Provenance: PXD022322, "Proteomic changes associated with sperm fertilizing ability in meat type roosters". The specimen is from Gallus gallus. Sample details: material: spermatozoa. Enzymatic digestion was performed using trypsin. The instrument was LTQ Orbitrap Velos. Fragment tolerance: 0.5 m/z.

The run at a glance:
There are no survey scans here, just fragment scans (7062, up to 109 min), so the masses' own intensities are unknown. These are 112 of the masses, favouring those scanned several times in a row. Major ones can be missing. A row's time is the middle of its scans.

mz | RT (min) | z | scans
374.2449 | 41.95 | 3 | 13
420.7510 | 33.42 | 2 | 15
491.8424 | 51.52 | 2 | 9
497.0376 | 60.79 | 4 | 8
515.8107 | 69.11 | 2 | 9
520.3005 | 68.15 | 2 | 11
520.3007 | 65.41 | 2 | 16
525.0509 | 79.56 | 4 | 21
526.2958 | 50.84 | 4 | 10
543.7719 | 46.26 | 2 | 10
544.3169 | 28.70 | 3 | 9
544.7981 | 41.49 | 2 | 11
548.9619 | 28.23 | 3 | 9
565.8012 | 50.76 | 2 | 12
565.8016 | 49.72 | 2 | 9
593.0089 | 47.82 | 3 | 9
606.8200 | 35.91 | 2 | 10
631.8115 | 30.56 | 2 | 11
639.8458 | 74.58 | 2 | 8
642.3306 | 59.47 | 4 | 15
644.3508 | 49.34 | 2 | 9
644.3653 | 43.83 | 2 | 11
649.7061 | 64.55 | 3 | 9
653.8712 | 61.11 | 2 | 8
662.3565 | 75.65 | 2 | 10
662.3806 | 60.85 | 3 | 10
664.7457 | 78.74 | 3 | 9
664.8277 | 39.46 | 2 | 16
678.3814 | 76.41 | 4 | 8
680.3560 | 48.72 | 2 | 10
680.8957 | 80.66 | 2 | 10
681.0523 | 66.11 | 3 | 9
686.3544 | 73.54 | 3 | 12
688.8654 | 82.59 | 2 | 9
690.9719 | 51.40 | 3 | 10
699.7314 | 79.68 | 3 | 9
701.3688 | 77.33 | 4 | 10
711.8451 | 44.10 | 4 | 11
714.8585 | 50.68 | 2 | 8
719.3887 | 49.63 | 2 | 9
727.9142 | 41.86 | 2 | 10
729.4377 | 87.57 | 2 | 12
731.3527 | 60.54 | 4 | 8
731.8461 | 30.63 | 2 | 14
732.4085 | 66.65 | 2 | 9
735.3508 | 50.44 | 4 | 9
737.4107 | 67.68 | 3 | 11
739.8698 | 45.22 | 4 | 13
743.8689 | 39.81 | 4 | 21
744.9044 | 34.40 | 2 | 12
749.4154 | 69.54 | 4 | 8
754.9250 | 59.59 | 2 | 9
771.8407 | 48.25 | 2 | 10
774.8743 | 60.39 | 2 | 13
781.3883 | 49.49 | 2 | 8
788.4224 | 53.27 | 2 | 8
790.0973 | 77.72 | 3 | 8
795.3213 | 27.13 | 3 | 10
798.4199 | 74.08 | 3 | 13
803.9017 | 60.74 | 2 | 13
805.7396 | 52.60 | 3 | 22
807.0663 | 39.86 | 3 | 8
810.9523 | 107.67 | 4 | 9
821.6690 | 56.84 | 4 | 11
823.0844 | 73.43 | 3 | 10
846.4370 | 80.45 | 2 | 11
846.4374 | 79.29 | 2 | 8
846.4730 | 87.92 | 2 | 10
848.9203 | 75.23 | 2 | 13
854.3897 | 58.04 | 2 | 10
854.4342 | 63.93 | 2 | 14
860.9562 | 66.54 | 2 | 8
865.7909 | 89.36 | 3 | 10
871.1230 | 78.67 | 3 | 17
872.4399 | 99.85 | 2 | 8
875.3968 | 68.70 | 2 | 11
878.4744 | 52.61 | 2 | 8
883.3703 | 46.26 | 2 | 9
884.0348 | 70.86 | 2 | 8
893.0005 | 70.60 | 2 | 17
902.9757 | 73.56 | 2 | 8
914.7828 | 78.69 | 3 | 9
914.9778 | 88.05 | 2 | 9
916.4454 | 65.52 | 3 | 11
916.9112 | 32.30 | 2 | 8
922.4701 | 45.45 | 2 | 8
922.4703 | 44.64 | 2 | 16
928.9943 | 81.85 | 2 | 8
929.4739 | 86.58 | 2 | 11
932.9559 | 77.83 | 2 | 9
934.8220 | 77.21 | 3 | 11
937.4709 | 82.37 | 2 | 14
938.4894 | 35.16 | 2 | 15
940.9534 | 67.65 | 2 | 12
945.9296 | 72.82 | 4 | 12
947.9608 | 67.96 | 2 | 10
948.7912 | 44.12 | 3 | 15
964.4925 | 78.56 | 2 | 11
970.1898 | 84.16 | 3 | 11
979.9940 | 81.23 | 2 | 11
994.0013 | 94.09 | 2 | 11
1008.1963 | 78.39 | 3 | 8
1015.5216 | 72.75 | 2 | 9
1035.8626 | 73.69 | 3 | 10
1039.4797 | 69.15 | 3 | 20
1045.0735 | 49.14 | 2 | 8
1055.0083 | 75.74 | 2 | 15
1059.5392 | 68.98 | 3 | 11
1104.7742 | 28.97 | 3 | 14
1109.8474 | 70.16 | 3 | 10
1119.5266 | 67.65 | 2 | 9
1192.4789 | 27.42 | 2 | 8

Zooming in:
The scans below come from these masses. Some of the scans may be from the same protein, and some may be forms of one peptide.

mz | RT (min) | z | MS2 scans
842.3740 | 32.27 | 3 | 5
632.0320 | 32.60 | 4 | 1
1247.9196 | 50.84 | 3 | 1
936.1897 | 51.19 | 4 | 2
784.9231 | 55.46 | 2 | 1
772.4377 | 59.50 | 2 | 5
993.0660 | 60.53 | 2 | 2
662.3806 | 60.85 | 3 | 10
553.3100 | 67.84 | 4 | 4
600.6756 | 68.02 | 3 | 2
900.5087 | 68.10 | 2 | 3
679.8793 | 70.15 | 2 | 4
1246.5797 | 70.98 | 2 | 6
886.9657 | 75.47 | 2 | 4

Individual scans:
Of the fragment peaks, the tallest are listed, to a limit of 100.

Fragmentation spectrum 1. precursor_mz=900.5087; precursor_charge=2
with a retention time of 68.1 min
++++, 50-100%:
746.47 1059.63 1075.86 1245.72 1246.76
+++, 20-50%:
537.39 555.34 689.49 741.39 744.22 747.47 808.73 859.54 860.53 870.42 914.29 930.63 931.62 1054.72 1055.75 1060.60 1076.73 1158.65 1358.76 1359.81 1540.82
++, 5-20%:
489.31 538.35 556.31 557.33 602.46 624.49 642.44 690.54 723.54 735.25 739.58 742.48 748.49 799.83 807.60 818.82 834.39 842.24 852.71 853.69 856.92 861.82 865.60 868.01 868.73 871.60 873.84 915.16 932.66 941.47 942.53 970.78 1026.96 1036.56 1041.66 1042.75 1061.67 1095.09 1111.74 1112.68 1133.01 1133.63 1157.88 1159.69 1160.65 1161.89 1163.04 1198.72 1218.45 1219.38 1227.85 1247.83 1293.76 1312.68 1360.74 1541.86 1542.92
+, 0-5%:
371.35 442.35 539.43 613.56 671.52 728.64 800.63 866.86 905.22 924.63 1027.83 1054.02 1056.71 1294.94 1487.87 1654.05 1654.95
Putative IDs: {"AIEKLSVEALGSLGGDLK": "99%"}
Protein: Creatine kinase B-type (CKB, P05122)
Ions assigned:
y13 1245.72
y11 1059.63
y8 746.47
y13 M+1 1246.76
y10 930.63
y14 1358.76
y9 859.54
y11 M+1 1060.60
y15++ 744.22
y14 M+1 1359.81
b5 555.34
b10 1054.72
y12 1158.65
y8 M+1 747.47
y16++ 808.73
b8 870.42
b5-H2O 537.39
b7 741.39
b16 1540.82
y7 689.49
y10 M+1 931.62
y9 M+1 860.53
b10 M+1 1055.75
y12 M+1 1159.69
b7-H2O 723.54
b16 M+1 1541.86
b9 941.47
y11-H2O 1041.66
b11 1111.74
y5 489.31
b5 M+1 556.31
b8 M+1 871.60
b7 M+1 742.48
y11-H2O M+1 1042.75
b6 642.44
y7 M+1 690.54
y6 602.46
b12 1198.72
b11 M+1 1112.68
b10-H2O 1036.56
b13-H2O 1293.76
b9 M+1 942.53
b8-NH3 853.69
b6-H2O 624.49
b8-H2O 852.71
b4 442.35
b17 1654.05
b17 M+1 1654.95
b13-H2O M+1 1294.94
b9-NH3 924.63

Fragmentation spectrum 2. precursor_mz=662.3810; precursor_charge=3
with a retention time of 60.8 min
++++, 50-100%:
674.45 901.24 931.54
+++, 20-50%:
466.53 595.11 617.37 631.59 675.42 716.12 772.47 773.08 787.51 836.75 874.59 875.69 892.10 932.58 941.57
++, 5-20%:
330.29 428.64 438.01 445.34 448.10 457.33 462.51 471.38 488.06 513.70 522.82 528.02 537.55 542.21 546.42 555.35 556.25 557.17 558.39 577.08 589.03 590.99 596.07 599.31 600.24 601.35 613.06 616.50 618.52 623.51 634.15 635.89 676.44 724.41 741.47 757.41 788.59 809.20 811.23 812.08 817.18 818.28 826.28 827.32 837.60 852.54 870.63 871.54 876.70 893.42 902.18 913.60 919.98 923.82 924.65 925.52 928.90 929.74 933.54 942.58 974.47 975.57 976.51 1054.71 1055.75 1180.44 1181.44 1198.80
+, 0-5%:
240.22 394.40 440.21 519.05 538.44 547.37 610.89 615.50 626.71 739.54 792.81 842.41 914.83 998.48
Compared with scan 1, the neutral mass is about 185.12 Da heavier. Recurring here: that scan's b5, b7, b8, b9, b10 and b12. Moved by the same mass, divided by the ion's charge: that scan's y5 to 674.45 (y7 here), y6 to 787.51 (y8 here), y7 to 874.59 (y9 here), y8 to 931.54 (y10 here), y15++ to 836.75 (y17++ here).
Putative IDs: {"AIEKLSVEALGSLGGDLKGK": "99%"}
Protein: Creatine kinase B-type (CKB, P05122)
Ions assigned:
y7 674.45
y18++ 901.24
y10 931.54
b9 941.57
y8 787.51
y6 617.37
y17++ 836.75
y16++ 772.47
y15++ 716.12
y10 M+1 932.58
y7 M+1 675.42
y9 874.59
y10++ 466.53
b9 M+1 942.58
b9++ 471.38
y4 445.34
y12++ 558.39
b8 870.63
b10 1054.71
b12-H2O++ 590.99
b5 555.35
b10++ 528.02
b7 741.47
y11++ 522.82
b8 M+1 871.54
y6 M+1 618.52
b19++ 919.98
y9++ 438.01
b12 1198.80
y8 M+1 788.59
b7-NH3 724.41
b8-H2O 852.54
b5 M+1 556.25
b10 M+1 1055.75

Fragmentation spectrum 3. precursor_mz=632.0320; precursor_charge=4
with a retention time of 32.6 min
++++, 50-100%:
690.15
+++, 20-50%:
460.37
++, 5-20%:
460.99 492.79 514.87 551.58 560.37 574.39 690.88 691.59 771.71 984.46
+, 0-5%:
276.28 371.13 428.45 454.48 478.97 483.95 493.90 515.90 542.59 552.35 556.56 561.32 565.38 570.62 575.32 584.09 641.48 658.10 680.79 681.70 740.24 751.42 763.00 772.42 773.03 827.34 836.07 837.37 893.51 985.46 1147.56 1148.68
Putative IDs: {"M(+15.99)KYSVDDEYPDLSVHNNHM(+15.99)AK": "90%"}
Protein: Creatine kinase B-type (CKB, P05122)
Ions assigned:
y12++ 690.15
y12+++ 460.37
y13++ or b13-H2O++ 771.71
y13+++ 514.87
b9++ 574.39
b8++ 492.79
b8 984.46
y10++ 584.09
y14++ 836.07
b8 M+1 985.46
b9 1147.56
y11++ 641.48
b7-H2O 837.37
y15++ 893.51
b6 740.24
b9 M+1 1148.68

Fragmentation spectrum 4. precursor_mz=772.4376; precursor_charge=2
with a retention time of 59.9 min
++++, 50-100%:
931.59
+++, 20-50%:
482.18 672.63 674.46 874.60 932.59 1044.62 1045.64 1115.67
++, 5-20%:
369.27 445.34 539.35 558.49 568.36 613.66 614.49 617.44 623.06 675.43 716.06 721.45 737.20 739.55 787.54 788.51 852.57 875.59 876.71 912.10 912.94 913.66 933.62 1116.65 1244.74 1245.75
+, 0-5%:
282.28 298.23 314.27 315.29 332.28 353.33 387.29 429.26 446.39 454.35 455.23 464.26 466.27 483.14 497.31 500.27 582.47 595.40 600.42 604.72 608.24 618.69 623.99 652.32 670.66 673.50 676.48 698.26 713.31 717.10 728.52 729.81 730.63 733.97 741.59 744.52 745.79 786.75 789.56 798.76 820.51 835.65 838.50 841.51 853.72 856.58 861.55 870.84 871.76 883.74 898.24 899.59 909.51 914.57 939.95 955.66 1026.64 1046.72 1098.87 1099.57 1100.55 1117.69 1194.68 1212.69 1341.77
Against scan 2, this peptide measures about 441.26 Da lighter. Recurring here: scan 2's y4, y6, y7, y8, y9, y10 and y15++. Shifted by that mass: scan 2's b8 to 429.26 (b4 here), b9 to 500.27 (b5 here).
Putative IDs: {"LSVEALGSLGGDLKGK": "99%"}
Protein: Creatine kinase B-type (CKB, P05122)
Ions assigned:
y10 931.59
y10 M+1 932.59
y7 674.46
y11 1044.62
y9 874.60
y14++ 672.63
y12 1115.67
b5-H2O 482.18
y11 M+1 1045.64
y15++ 716.06
y13++ 623.06
y4 445.34
y9 M+1 875.59
y8 787.54
y7 M+1 675.43
y12 M+1 1116.65
y6 617.44
b8-H2O 739.55
y10-H2O 913.66
y13 1244.74
b9-H2O 852.57
y8 M+1 788.51
y13 M+1 1245.75
y4 M+1 446.39
b6-H2O 595.40
y3 332.28
b5-H2O M+1 483.14
b12 1099.57
b5 500.27
y6-NH3 600.42
b10-H2O 909.51
b9-H2O M+1 853.72
b12 M+1 1100.55
y11-H2O 1026.64
b13 1212.69
b13-H2O 1194.68
y3-H2O 314.27
a10 899.59
b3-H2O 282.28
y9-H2O 856.58
b4 429.26

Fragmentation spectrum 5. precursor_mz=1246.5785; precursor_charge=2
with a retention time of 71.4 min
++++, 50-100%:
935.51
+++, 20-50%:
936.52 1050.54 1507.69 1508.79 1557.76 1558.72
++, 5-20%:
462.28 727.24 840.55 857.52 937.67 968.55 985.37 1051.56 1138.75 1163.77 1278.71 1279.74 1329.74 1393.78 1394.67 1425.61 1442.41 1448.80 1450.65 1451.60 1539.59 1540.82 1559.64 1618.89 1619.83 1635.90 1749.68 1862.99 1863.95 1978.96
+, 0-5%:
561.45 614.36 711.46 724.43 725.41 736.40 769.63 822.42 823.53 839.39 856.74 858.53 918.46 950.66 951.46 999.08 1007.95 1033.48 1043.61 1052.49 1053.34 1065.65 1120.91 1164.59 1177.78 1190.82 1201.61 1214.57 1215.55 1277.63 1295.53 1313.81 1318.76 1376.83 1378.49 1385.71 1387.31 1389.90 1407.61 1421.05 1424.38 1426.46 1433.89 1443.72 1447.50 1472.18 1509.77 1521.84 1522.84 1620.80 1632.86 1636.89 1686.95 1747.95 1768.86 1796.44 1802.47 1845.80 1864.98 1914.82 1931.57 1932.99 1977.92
Putative IDs: {"TDLNADNLQGGDDLDPNYVLSSR": "99%"}
Protein: Creatine kinase B-type (CKB, P05122)
Ions assigned:
y8 935.51
y8 M+1 936.52
y14 M+1 1508.79
y14 1507.69
y9 1050.54
b15 M+1 1558.72
b15 1557.76
y9 M+1 1051.56
y15 1635.90
y4 462.28
y15-NH3 1618.89
y11 1278.71
y13 1450.65
y17 1862.99
y13 M+1 1451.60
y10 1163.77
y12 1393.78
b15-NH3 1540.82
b8-NH3 840.55
b8 857.52
y15-NH3 M+1 1619.83
y17 M+1 1863.95
b14-NH3 1425.61
b13 1329.74
y11 M+1 1279.74
b9-NH3 968.55
b7-NH3 727.24
y12 M+1 1394.67
b17 1768.86
y5 561.45
y8-NH3 918.46
y6 724.43
y10 M+1 1164.59
b12 1214.57
b18-NH3 1914.82
b14-NH3 M+1 1426.46
y18 1977.92
b8 M+1 858.53
y9-NH3 1033.48
b8-H2O 839.39

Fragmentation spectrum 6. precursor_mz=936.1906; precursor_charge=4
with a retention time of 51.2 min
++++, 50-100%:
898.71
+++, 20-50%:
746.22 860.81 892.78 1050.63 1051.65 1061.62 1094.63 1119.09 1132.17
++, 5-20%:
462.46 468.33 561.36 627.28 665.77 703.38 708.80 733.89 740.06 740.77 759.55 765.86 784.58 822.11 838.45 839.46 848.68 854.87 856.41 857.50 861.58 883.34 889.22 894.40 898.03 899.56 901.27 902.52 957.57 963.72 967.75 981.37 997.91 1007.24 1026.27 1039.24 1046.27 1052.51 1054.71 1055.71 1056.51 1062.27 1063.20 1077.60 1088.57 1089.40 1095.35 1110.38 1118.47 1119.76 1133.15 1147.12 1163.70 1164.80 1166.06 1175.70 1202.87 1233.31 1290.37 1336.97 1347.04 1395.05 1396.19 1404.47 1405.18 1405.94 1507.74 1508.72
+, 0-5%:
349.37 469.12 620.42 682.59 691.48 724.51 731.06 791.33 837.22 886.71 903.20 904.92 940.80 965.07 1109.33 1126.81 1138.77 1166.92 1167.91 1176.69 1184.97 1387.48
Against scan 5, the neutral mass is about 1249.59 Da heavier. Shared peaks include scan 5's y4, y5, y9, y10 and y14.
Putative IDs: {"HGGYKPTDEHKTDLNADNLQGGDDLDPNYVLSSR": "90%"}
Protein: Creatine kinase B-type (CKB, P05122)
Ions assigned:
y9 1050.63
b31+++ 1132.17
b24+++ 860.81
y9 M+1 1051.65
b26++ 1404.47
b18++ 997.91
b20++ 1118.47
y14 M+1 1508.72
y5 561.36
y14 1507.74
y8++ 468.33
y10 1163.70
y4 462.46
b16++ 883.34
b25++ 1347.04
b8 856.41
y10 M+1 1164.80
y3 349.37
y21++ 1138.77

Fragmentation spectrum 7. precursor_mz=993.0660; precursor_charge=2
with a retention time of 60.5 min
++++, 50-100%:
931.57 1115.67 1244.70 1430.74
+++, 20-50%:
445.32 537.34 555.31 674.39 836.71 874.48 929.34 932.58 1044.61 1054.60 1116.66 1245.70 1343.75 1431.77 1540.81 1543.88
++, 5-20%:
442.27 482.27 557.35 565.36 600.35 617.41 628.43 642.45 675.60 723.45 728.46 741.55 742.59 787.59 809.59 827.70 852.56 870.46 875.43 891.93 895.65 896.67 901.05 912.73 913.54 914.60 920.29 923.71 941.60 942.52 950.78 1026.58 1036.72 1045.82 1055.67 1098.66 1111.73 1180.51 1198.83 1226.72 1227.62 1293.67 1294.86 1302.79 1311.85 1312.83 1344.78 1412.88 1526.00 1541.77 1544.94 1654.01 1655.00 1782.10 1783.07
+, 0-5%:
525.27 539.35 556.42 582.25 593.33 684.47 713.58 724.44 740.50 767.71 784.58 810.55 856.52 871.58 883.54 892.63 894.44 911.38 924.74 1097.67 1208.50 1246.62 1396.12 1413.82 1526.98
Same neutral mass as scan 2, in a different charge state and at about the same time. The peaks in common include that scan's y4, y6, y7, y8, y9, y10, y17++ and y18++.
Putative IDs: {"AIEKLSVEALGSLGGDLKGK": "99%"}
Protein: Creatine kinase B-type (CKB, P05122)
Ions assigned:
y10 931.57
y15 1430.74
y13 1244.70
y12 1115.67
y11 1044.61
y15 M+1 1431.77
b10 1054.60
y10 M+1 932.58
y16 1543.88
y17++ 836.71
b5 555.31
b16 1540.81
y9 874.48
y7 674.39
y13 M+1 1245.70
y14 1343.75
y12 M+1 1116.66
y4 445.32
b5-H2O 537.34
y13-H2O 1226.72
b16 M+1 1541.77
y16 M+1 1544.94
b7 741.55
b8 870.46
b13 1311.85
b10 M+1 1055.67
y14 M+1 1344.78
b9 941.60
a9 or y10-H2O 913.54
b6 642.45
y8 787.59
b11 1111.73
y9 M+1 875.43
b7-H2O 723.45
y18++ 901.05
b19++ 920.29
y6 617.41
b7 M+1 742.59
b13-H2O 1293.67
b18 1782.10
b8-H2O 852.56
b4 442.27
b9 M+1 942.52
y6-NH3 600.35
b10-H2O 1036.72
b13 M+1 1312.83
y12-NH3 1098.66
y12-H2O 1097.67
y9-H2O 856.52
b5 M+1 556.42
b8 M+1 871.58

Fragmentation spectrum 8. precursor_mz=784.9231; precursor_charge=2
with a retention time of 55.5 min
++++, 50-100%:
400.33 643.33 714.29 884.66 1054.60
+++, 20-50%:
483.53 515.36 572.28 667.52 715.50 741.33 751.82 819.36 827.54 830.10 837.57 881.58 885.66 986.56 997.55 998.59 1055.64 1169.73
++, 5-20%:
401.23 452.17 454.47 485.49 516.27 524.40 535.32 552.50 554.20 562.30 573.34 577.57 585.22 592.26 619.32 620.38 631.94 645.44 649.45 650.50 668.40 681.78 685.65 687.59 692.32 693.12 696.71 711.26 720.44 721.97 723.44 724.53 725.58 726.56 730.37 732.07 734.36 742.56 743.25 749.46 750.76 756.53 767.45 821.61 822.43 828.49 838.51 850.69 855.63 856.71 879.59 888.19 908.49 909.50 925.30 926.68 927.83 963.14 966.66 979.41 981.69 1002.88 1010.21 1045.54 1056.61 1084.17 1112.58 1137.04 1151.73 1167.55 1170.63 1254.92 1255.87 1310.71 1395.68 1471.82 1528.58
Putative IDs: {"VAGSSLGLGLAAGDPQR": "99%"}
Protein: glucose-6-phosphatase (G6PC3, A0A8V0ZVS0)
Ions assigned:
y11 1054.60
y9 884.66
y3 400.33
y7 714.29
y6 643.33
y5 or b7 572.28
y9 M+1 885.66
y10 997.55
y8 827.54
y11 M+1 1055.64
b14 1169.73
y10 M+1 998.59
y4 or b6 515.36
b10-H2O 837.57
b11-H2O 908.49
b14 M+1 1170.63
y8 M+1 828.49
y12 1167.55
b10 855.63
b11 926.68
b7-H2O or y5-H2O 554.20
y3 M+1 401.23
b10 M+1 856.71
b10-H2O M+1 838.51
b14-H2O 1151.73
b11-H2O M+1 909.50

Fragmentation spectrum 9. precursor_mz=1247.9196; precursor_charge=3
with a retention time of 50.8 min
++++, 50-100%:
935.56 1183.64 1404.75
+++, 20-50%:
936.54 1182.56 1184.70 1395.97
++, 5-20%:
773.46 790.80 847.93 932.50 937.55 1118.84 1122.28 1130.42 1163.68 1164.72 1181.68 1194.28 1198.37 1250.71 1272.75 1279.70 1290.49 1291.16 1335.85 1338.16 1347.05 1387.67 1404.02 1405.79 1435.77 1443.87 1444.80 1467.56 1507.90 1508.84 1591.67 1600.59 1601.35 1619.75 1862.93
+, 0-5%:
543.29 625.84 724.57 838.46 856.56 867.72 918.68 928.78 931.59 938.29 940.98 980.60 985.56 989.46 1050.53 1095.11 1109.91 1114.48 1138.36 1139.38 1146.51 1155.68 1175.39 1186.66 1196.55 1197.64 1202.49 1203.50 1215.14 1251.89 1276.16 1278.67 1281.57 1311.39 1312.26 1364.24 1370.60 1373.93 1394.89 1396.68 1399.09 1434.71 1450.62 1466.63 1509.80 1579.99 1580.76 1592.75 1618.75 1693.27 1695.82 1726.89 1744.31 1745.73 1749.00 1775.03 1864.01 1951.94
Same neutral mass as scan 6, in a different charge state and at about the same time. Recurring here: scan 6's b8, b26++, y9, y10 and y14.
Putative IDs: {"HGGYKPTDEHKTDLNADNLQGGDDLDPNYVLSSR": "99%"}
Protein: Creatine kinase B-type (CKB, P05122)
Ions assigned:
y32+++ 1183.64
y8 935.56
y8 M+1 936.54
b26++ 1404.02
y10 1163.68
y14 1507.90
y17 1862.93
y26++ or b27-H2O++ 1443.87
y10 M+1 1164.72
y14 M+1 1508.84
b11 1250.71
b5 543.29
y9 1050.53
y11 1278.67
b13 1466.63
y16 1749.00
y17 M+1 1864.01
b9 985.56
y15-NH3 1618.75
b11 M+1 1251.89
b8 856.56
b11++ 625.84

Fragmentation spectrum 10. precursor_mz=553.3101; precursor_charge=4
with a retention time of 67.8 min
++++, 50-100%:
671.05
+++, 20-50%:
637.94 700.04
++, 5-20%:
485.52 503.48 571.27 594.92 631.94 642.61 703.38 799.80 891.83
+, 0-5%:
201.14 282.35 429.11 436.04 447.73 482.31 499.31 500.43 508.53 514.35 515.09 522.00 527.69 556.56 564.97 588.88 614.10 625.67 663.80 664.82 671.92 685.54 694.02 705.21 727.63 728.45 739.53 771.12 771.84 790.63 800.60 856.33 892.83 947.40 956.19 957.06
Putative IDs: {"LSVEALGSLGGDLKGKYYALR": "99%"}
Protein: Creatine kinase B-type (CKB, P05122)
Ions assigned:
y12++ or b14++ 671.05
y18+++ 637.94
y17+++ 594.92
y18-H2O+++ 631.94
y15++ 799.80
y16+++ 571.27
y17++ 891.83
y11++ 642.61
y13+++ 485.52
y14+++ 514.35
y13++ 727.63
y16++ 856.33
y12+++ 447.73
y14++ 771.12

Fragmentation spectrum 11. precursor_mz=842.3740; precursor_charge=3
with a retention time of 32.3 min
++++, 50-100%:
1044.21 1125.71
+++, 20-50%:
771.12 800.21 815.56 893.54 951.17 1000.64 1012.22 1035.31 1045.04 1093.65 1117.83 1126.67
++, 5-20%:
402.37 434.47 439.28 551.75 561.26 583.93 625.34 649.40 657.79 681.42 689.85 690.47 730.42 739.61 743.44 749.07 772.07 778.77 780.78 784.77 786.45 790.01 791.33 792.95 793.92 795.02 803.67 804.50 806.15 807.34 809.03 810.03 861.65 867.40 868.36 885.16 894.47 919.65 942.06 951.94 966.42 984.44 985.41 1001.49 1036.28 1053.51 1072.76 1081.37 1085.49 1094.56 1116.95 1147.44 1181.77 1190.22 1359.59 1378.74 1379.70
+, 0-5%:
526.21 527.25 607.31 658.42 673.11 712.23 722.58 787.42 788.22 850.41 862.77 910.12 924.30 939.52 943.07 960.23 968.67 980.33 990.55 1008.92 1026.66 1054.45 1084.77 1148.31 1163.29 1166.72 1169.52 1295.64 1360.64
Same neutral mass as scan 3, at another charge and at about the same time. Recurring here: scan 3's b8, b9, y10++, y12++ and y15++.
Putative IDs: {"M(+15.99)KYSVDDEYPDLSVHNNHM(+15.99)AK": "99%"}
Protein: Creatine kinase B-type (CKB, P05122)
Ions assigned:
y19++ 1125.71
y18++ 1044.21
y16++ 951.17
y17++ 1000.64
y15++ 893.54
y10++ 583.93
y7 867.40
y12++ 689.85
y12 1378.74
y16-H2O++ 942.06
y6 730.42
y9 1053.51
b13++ 780.78
y8 966.42
b11 1359.59
b9 1147.44
b3 439.28
y12 M+1 1379.70
b5 625.34
b8 984.44
y7 M+1 868.36
y9 M+1 1054.45
y10 1166.72
b9 M+1 1148.31
b5-H2O 607.31
b4 526.21

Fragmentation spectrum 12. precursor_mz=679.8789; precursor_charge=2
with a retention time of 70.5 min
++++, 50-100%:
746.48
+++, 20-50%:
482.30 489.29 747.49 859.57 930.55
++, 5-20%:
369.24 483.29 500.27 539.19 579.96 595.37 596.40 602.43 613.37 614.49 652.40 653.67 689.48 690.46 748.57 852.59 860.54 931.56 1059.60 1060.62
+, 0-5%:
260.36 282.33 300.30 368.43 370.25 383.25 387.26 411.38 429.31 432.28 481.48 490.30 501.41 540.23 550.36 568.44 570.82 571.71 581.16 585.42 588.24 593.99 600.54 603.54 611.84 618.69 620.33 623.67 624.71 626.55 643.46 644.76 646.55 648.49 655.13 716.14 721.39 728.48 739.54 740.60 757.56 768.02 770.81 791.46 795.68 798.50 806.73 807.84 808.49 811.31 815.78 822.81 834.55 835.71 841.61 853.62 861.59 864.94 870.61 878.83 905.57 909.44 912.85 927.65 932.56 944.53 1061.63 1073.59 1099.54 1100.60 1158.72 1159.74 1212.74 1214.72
Against scan 4, this peptide measures about 185.12 Da lighter. Shared peaks include scan 4's b4, b5, b12 and b13. Shifted by that mass: scan 4's y4 to 260.36 (y2 here), y6 to 432.28 (y4 here), y7 to 489.29 (y5 here), y8 to 602.43 (y6 here), y9 to 689.48 (y7 here).
Putative IDs: {"LSVEALGSLGGDLK": "99%"}
Protein: Creatine kinase B-type (CKB, P05122)
Ions assigned:
y8 746.48
y8 M+1 747.49
y9 859.57
b5-H2O 482.30
y10 930.55
y5 489.29
y9 M+1 860.54
y7 689.48
y6 602.43
b6-H2O 595.37
b6 613.37
y11 1059.60
b7-H2O 652.40
y10 M+1 931.56
y12++ 579.96
b5 500.27
b5-H2O M+1 483.29
b6 M+1 614.49
y11 M+1 1060.62
b9-H2O 852.59
y7 M+1 690.46
y5 M+1 490.30
y2 260.36
y4 432.28
b12 1099.54
y8-H2O 728.48
b9 870.61
b10 927.65
b5 M+1 501.41
y12 1158.72
b8 757.56
b9-H2O M+1 853.62
b4 429.31
b12 M+1 1100.60
b13 1212.74
b10-H2O 909.44
y12 M+1 1159.74
b3 300.30
y6 M+1 603.54

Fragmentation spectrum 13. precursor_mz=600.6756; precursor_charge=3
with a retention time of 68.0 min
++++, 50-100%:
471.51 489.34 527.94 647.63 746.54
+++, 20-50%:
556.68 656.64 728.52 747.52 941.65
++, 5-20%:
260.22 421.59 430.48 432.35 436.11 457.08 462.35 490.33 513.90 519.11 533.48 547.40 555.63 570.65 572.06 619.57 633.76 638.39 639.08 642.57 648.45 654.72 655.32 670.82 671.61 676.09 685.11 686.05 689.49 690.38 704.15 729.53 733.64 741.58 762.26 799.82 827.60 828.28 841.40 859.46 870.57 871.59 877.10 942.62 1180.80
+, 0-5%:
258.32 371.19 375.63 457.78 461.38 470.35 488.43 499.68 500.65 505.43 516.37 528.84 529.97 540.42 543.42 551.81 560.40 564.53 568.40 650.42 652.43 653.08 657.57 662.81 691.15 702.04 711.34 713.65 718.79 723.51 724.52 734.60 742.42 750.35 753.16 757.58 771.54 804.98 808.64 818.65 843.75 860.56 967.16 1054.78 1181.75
The same neutral mass as scan 1, in a different charge state and at about the same time. The peaks in common include that scan's b8, b9, b10, y5, y7, y8, y9 and y16++.
Putative IDs: {"AIEKLSVEALGSLGGDLK": "99%"}
Protein: Creatine kinase B-type (CKB, P05122)
Ions assigned:
y8 746.54
y5 489.34
b13-H2O++ 647.63
b10++ 527.94
b9++ 471.51
b9 941.65
b11++ 556.68
b13++ 656.64
y8-H2O 728.52
y8 M+1 747.52
b9 M+1 942.62
y7 689.49
b8 870.57
b14++ 685.11
y5 M+1 490.33
y4 432.35
y9 859.46
b14-H2O++ 676.09
b8++ 436.11
y8-H2O M+1 729.53
b9-H2O++ 462.35
b6 642.57
y7 M+1 690.38
y9++ 430.48
b8 M+1 871.59
y2 260.22
b7 741.58
b12-H2O 1180.80
y16++ 808.64
b7-NH3 724.52
y9 M+1 860.56
b7 M+1 742.42
b7-H2O 723.51
b10 1054.78

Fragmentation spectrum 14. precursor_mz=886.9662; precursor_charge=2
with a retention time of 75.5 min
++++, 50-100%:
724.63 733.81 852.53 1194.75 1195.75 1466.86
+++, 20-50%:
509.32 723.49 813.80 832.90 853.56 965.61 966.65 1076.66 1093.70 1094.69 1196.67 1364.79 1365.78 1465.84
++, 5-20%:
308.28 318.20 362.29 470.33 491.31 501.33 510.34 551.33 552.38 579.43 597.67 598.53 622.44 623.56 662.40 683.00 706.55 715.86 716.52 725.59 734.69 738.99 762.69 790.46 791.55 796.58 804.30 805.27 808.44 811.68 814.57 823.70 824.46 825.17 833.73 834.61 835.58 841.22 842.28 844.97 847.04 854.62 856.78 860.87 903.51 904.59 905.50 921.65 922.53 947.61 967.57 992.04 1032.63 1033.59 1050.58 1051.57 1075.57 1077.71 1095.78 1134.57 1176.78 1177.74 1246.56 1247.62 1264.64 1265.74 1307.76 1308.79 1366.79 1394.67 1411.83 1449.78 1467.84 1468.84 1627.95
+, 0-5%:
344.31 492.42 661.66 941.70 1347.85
Putative IDs: {"FC(+57.02)TGLTQIETLFKSK": "99%"}
Protein: Creatine kinase B-type (CKB, P05122)
Ions assigned:
y10 1194.75
y10 M+1 1195.75
y7 852.53
y13-H2O++ 724.63
y13++ 733.81
y8 965.61
y6 723.49
y9 1093.70
y7 M+1 853.56
y13 1465.84
y12 1364.79
y9-NH3 1076.66
y4 509.32
y12++ 683.00
y9-NH3 M+1 1077.71
y7-H2O 834.61
y11 1307.76
y5 622.44
b11 1264.64
y11 M+1 1308.79
y3 362.29
y9-H2O 1075.57
a5 551.33
b11-NH3 1247.62
b9-NH3 1033.59
y10-NH3 1177.74
b9 1050.58
b7-H2O 790.46
y10-H2O 1176.78
b8-H2O 903.51
y4-H2O 491.31
b9 M+1 1051.57
b11-H2O 1246.56
b6-H2O 662.40
y6-NH3 706.55
b12 1411.83
b5 579.43
b10-NH3 1134.57
y8-H2O 947.61
b2 308.28
b12-NH3 1394.67
b11 M+1 1265.74
y4 M+1 510.34
b7 808.44
b9-H2O 1032.63
y3-H2O 344.31
y12-NH3 1347.85

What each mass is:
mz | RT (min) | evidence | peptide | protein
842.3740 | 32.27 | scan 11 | M(+15.99)KYSVDDEYPDLSVHNNHM(+15.99)AK | CKB
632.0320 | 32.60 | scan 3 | M(+15.99)KYSVDDEYPDLSVHNNHM(+15.99)AK | CKB
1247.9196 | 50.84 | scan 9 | HGGYKPTDEHKTDLNADNLQGGDDLDPNYVLSSR | CKB
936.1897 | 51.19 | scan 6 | HGGYKPTDEHKTDLNADNLQGGDDLDPNYVLSSR | CKB
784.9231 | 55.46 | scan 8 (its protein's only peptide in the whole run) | VAGSSLGLGLAAGDPQR | G6PC3 (rests on one peptide)
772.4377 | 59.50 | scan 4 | LSVEALGSLGGDLKGK | CKB
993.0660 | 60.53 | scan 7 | AIEKLSVEALGSLGGDLKGK | CKB
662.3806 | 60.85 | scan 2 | AIEKLSVEALGSLGGDLKGK | CKB
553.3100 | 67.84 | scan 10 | LSVEALGSLGGDLKGKYYALR | CKB
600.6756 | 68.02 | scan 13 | AIEKLSVEALGSLGGDLK | CKB
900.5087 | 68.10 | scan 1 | AIEKLSVEALGSLGGDLK | CKB
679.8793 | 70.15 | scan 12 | LSVEALGSLGGDLK | CKB
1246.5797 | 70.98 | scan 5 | TDLNADNLQGGDDLDPNYVLSSR | CKB
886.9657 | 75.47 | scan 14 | FC(+57.02)TGLTQIETLFKSK | CKB

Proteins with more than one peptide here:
- Scans 1, 2, 3, 4, 5, 6, 7, 9, 10, 11, 12, 13 and 14: 9 peptides of Creatine kinase B-type (CKB, P05122). These scans cover residues 12-32, 97-130, 153-177 and 253-267 of its 381 residues.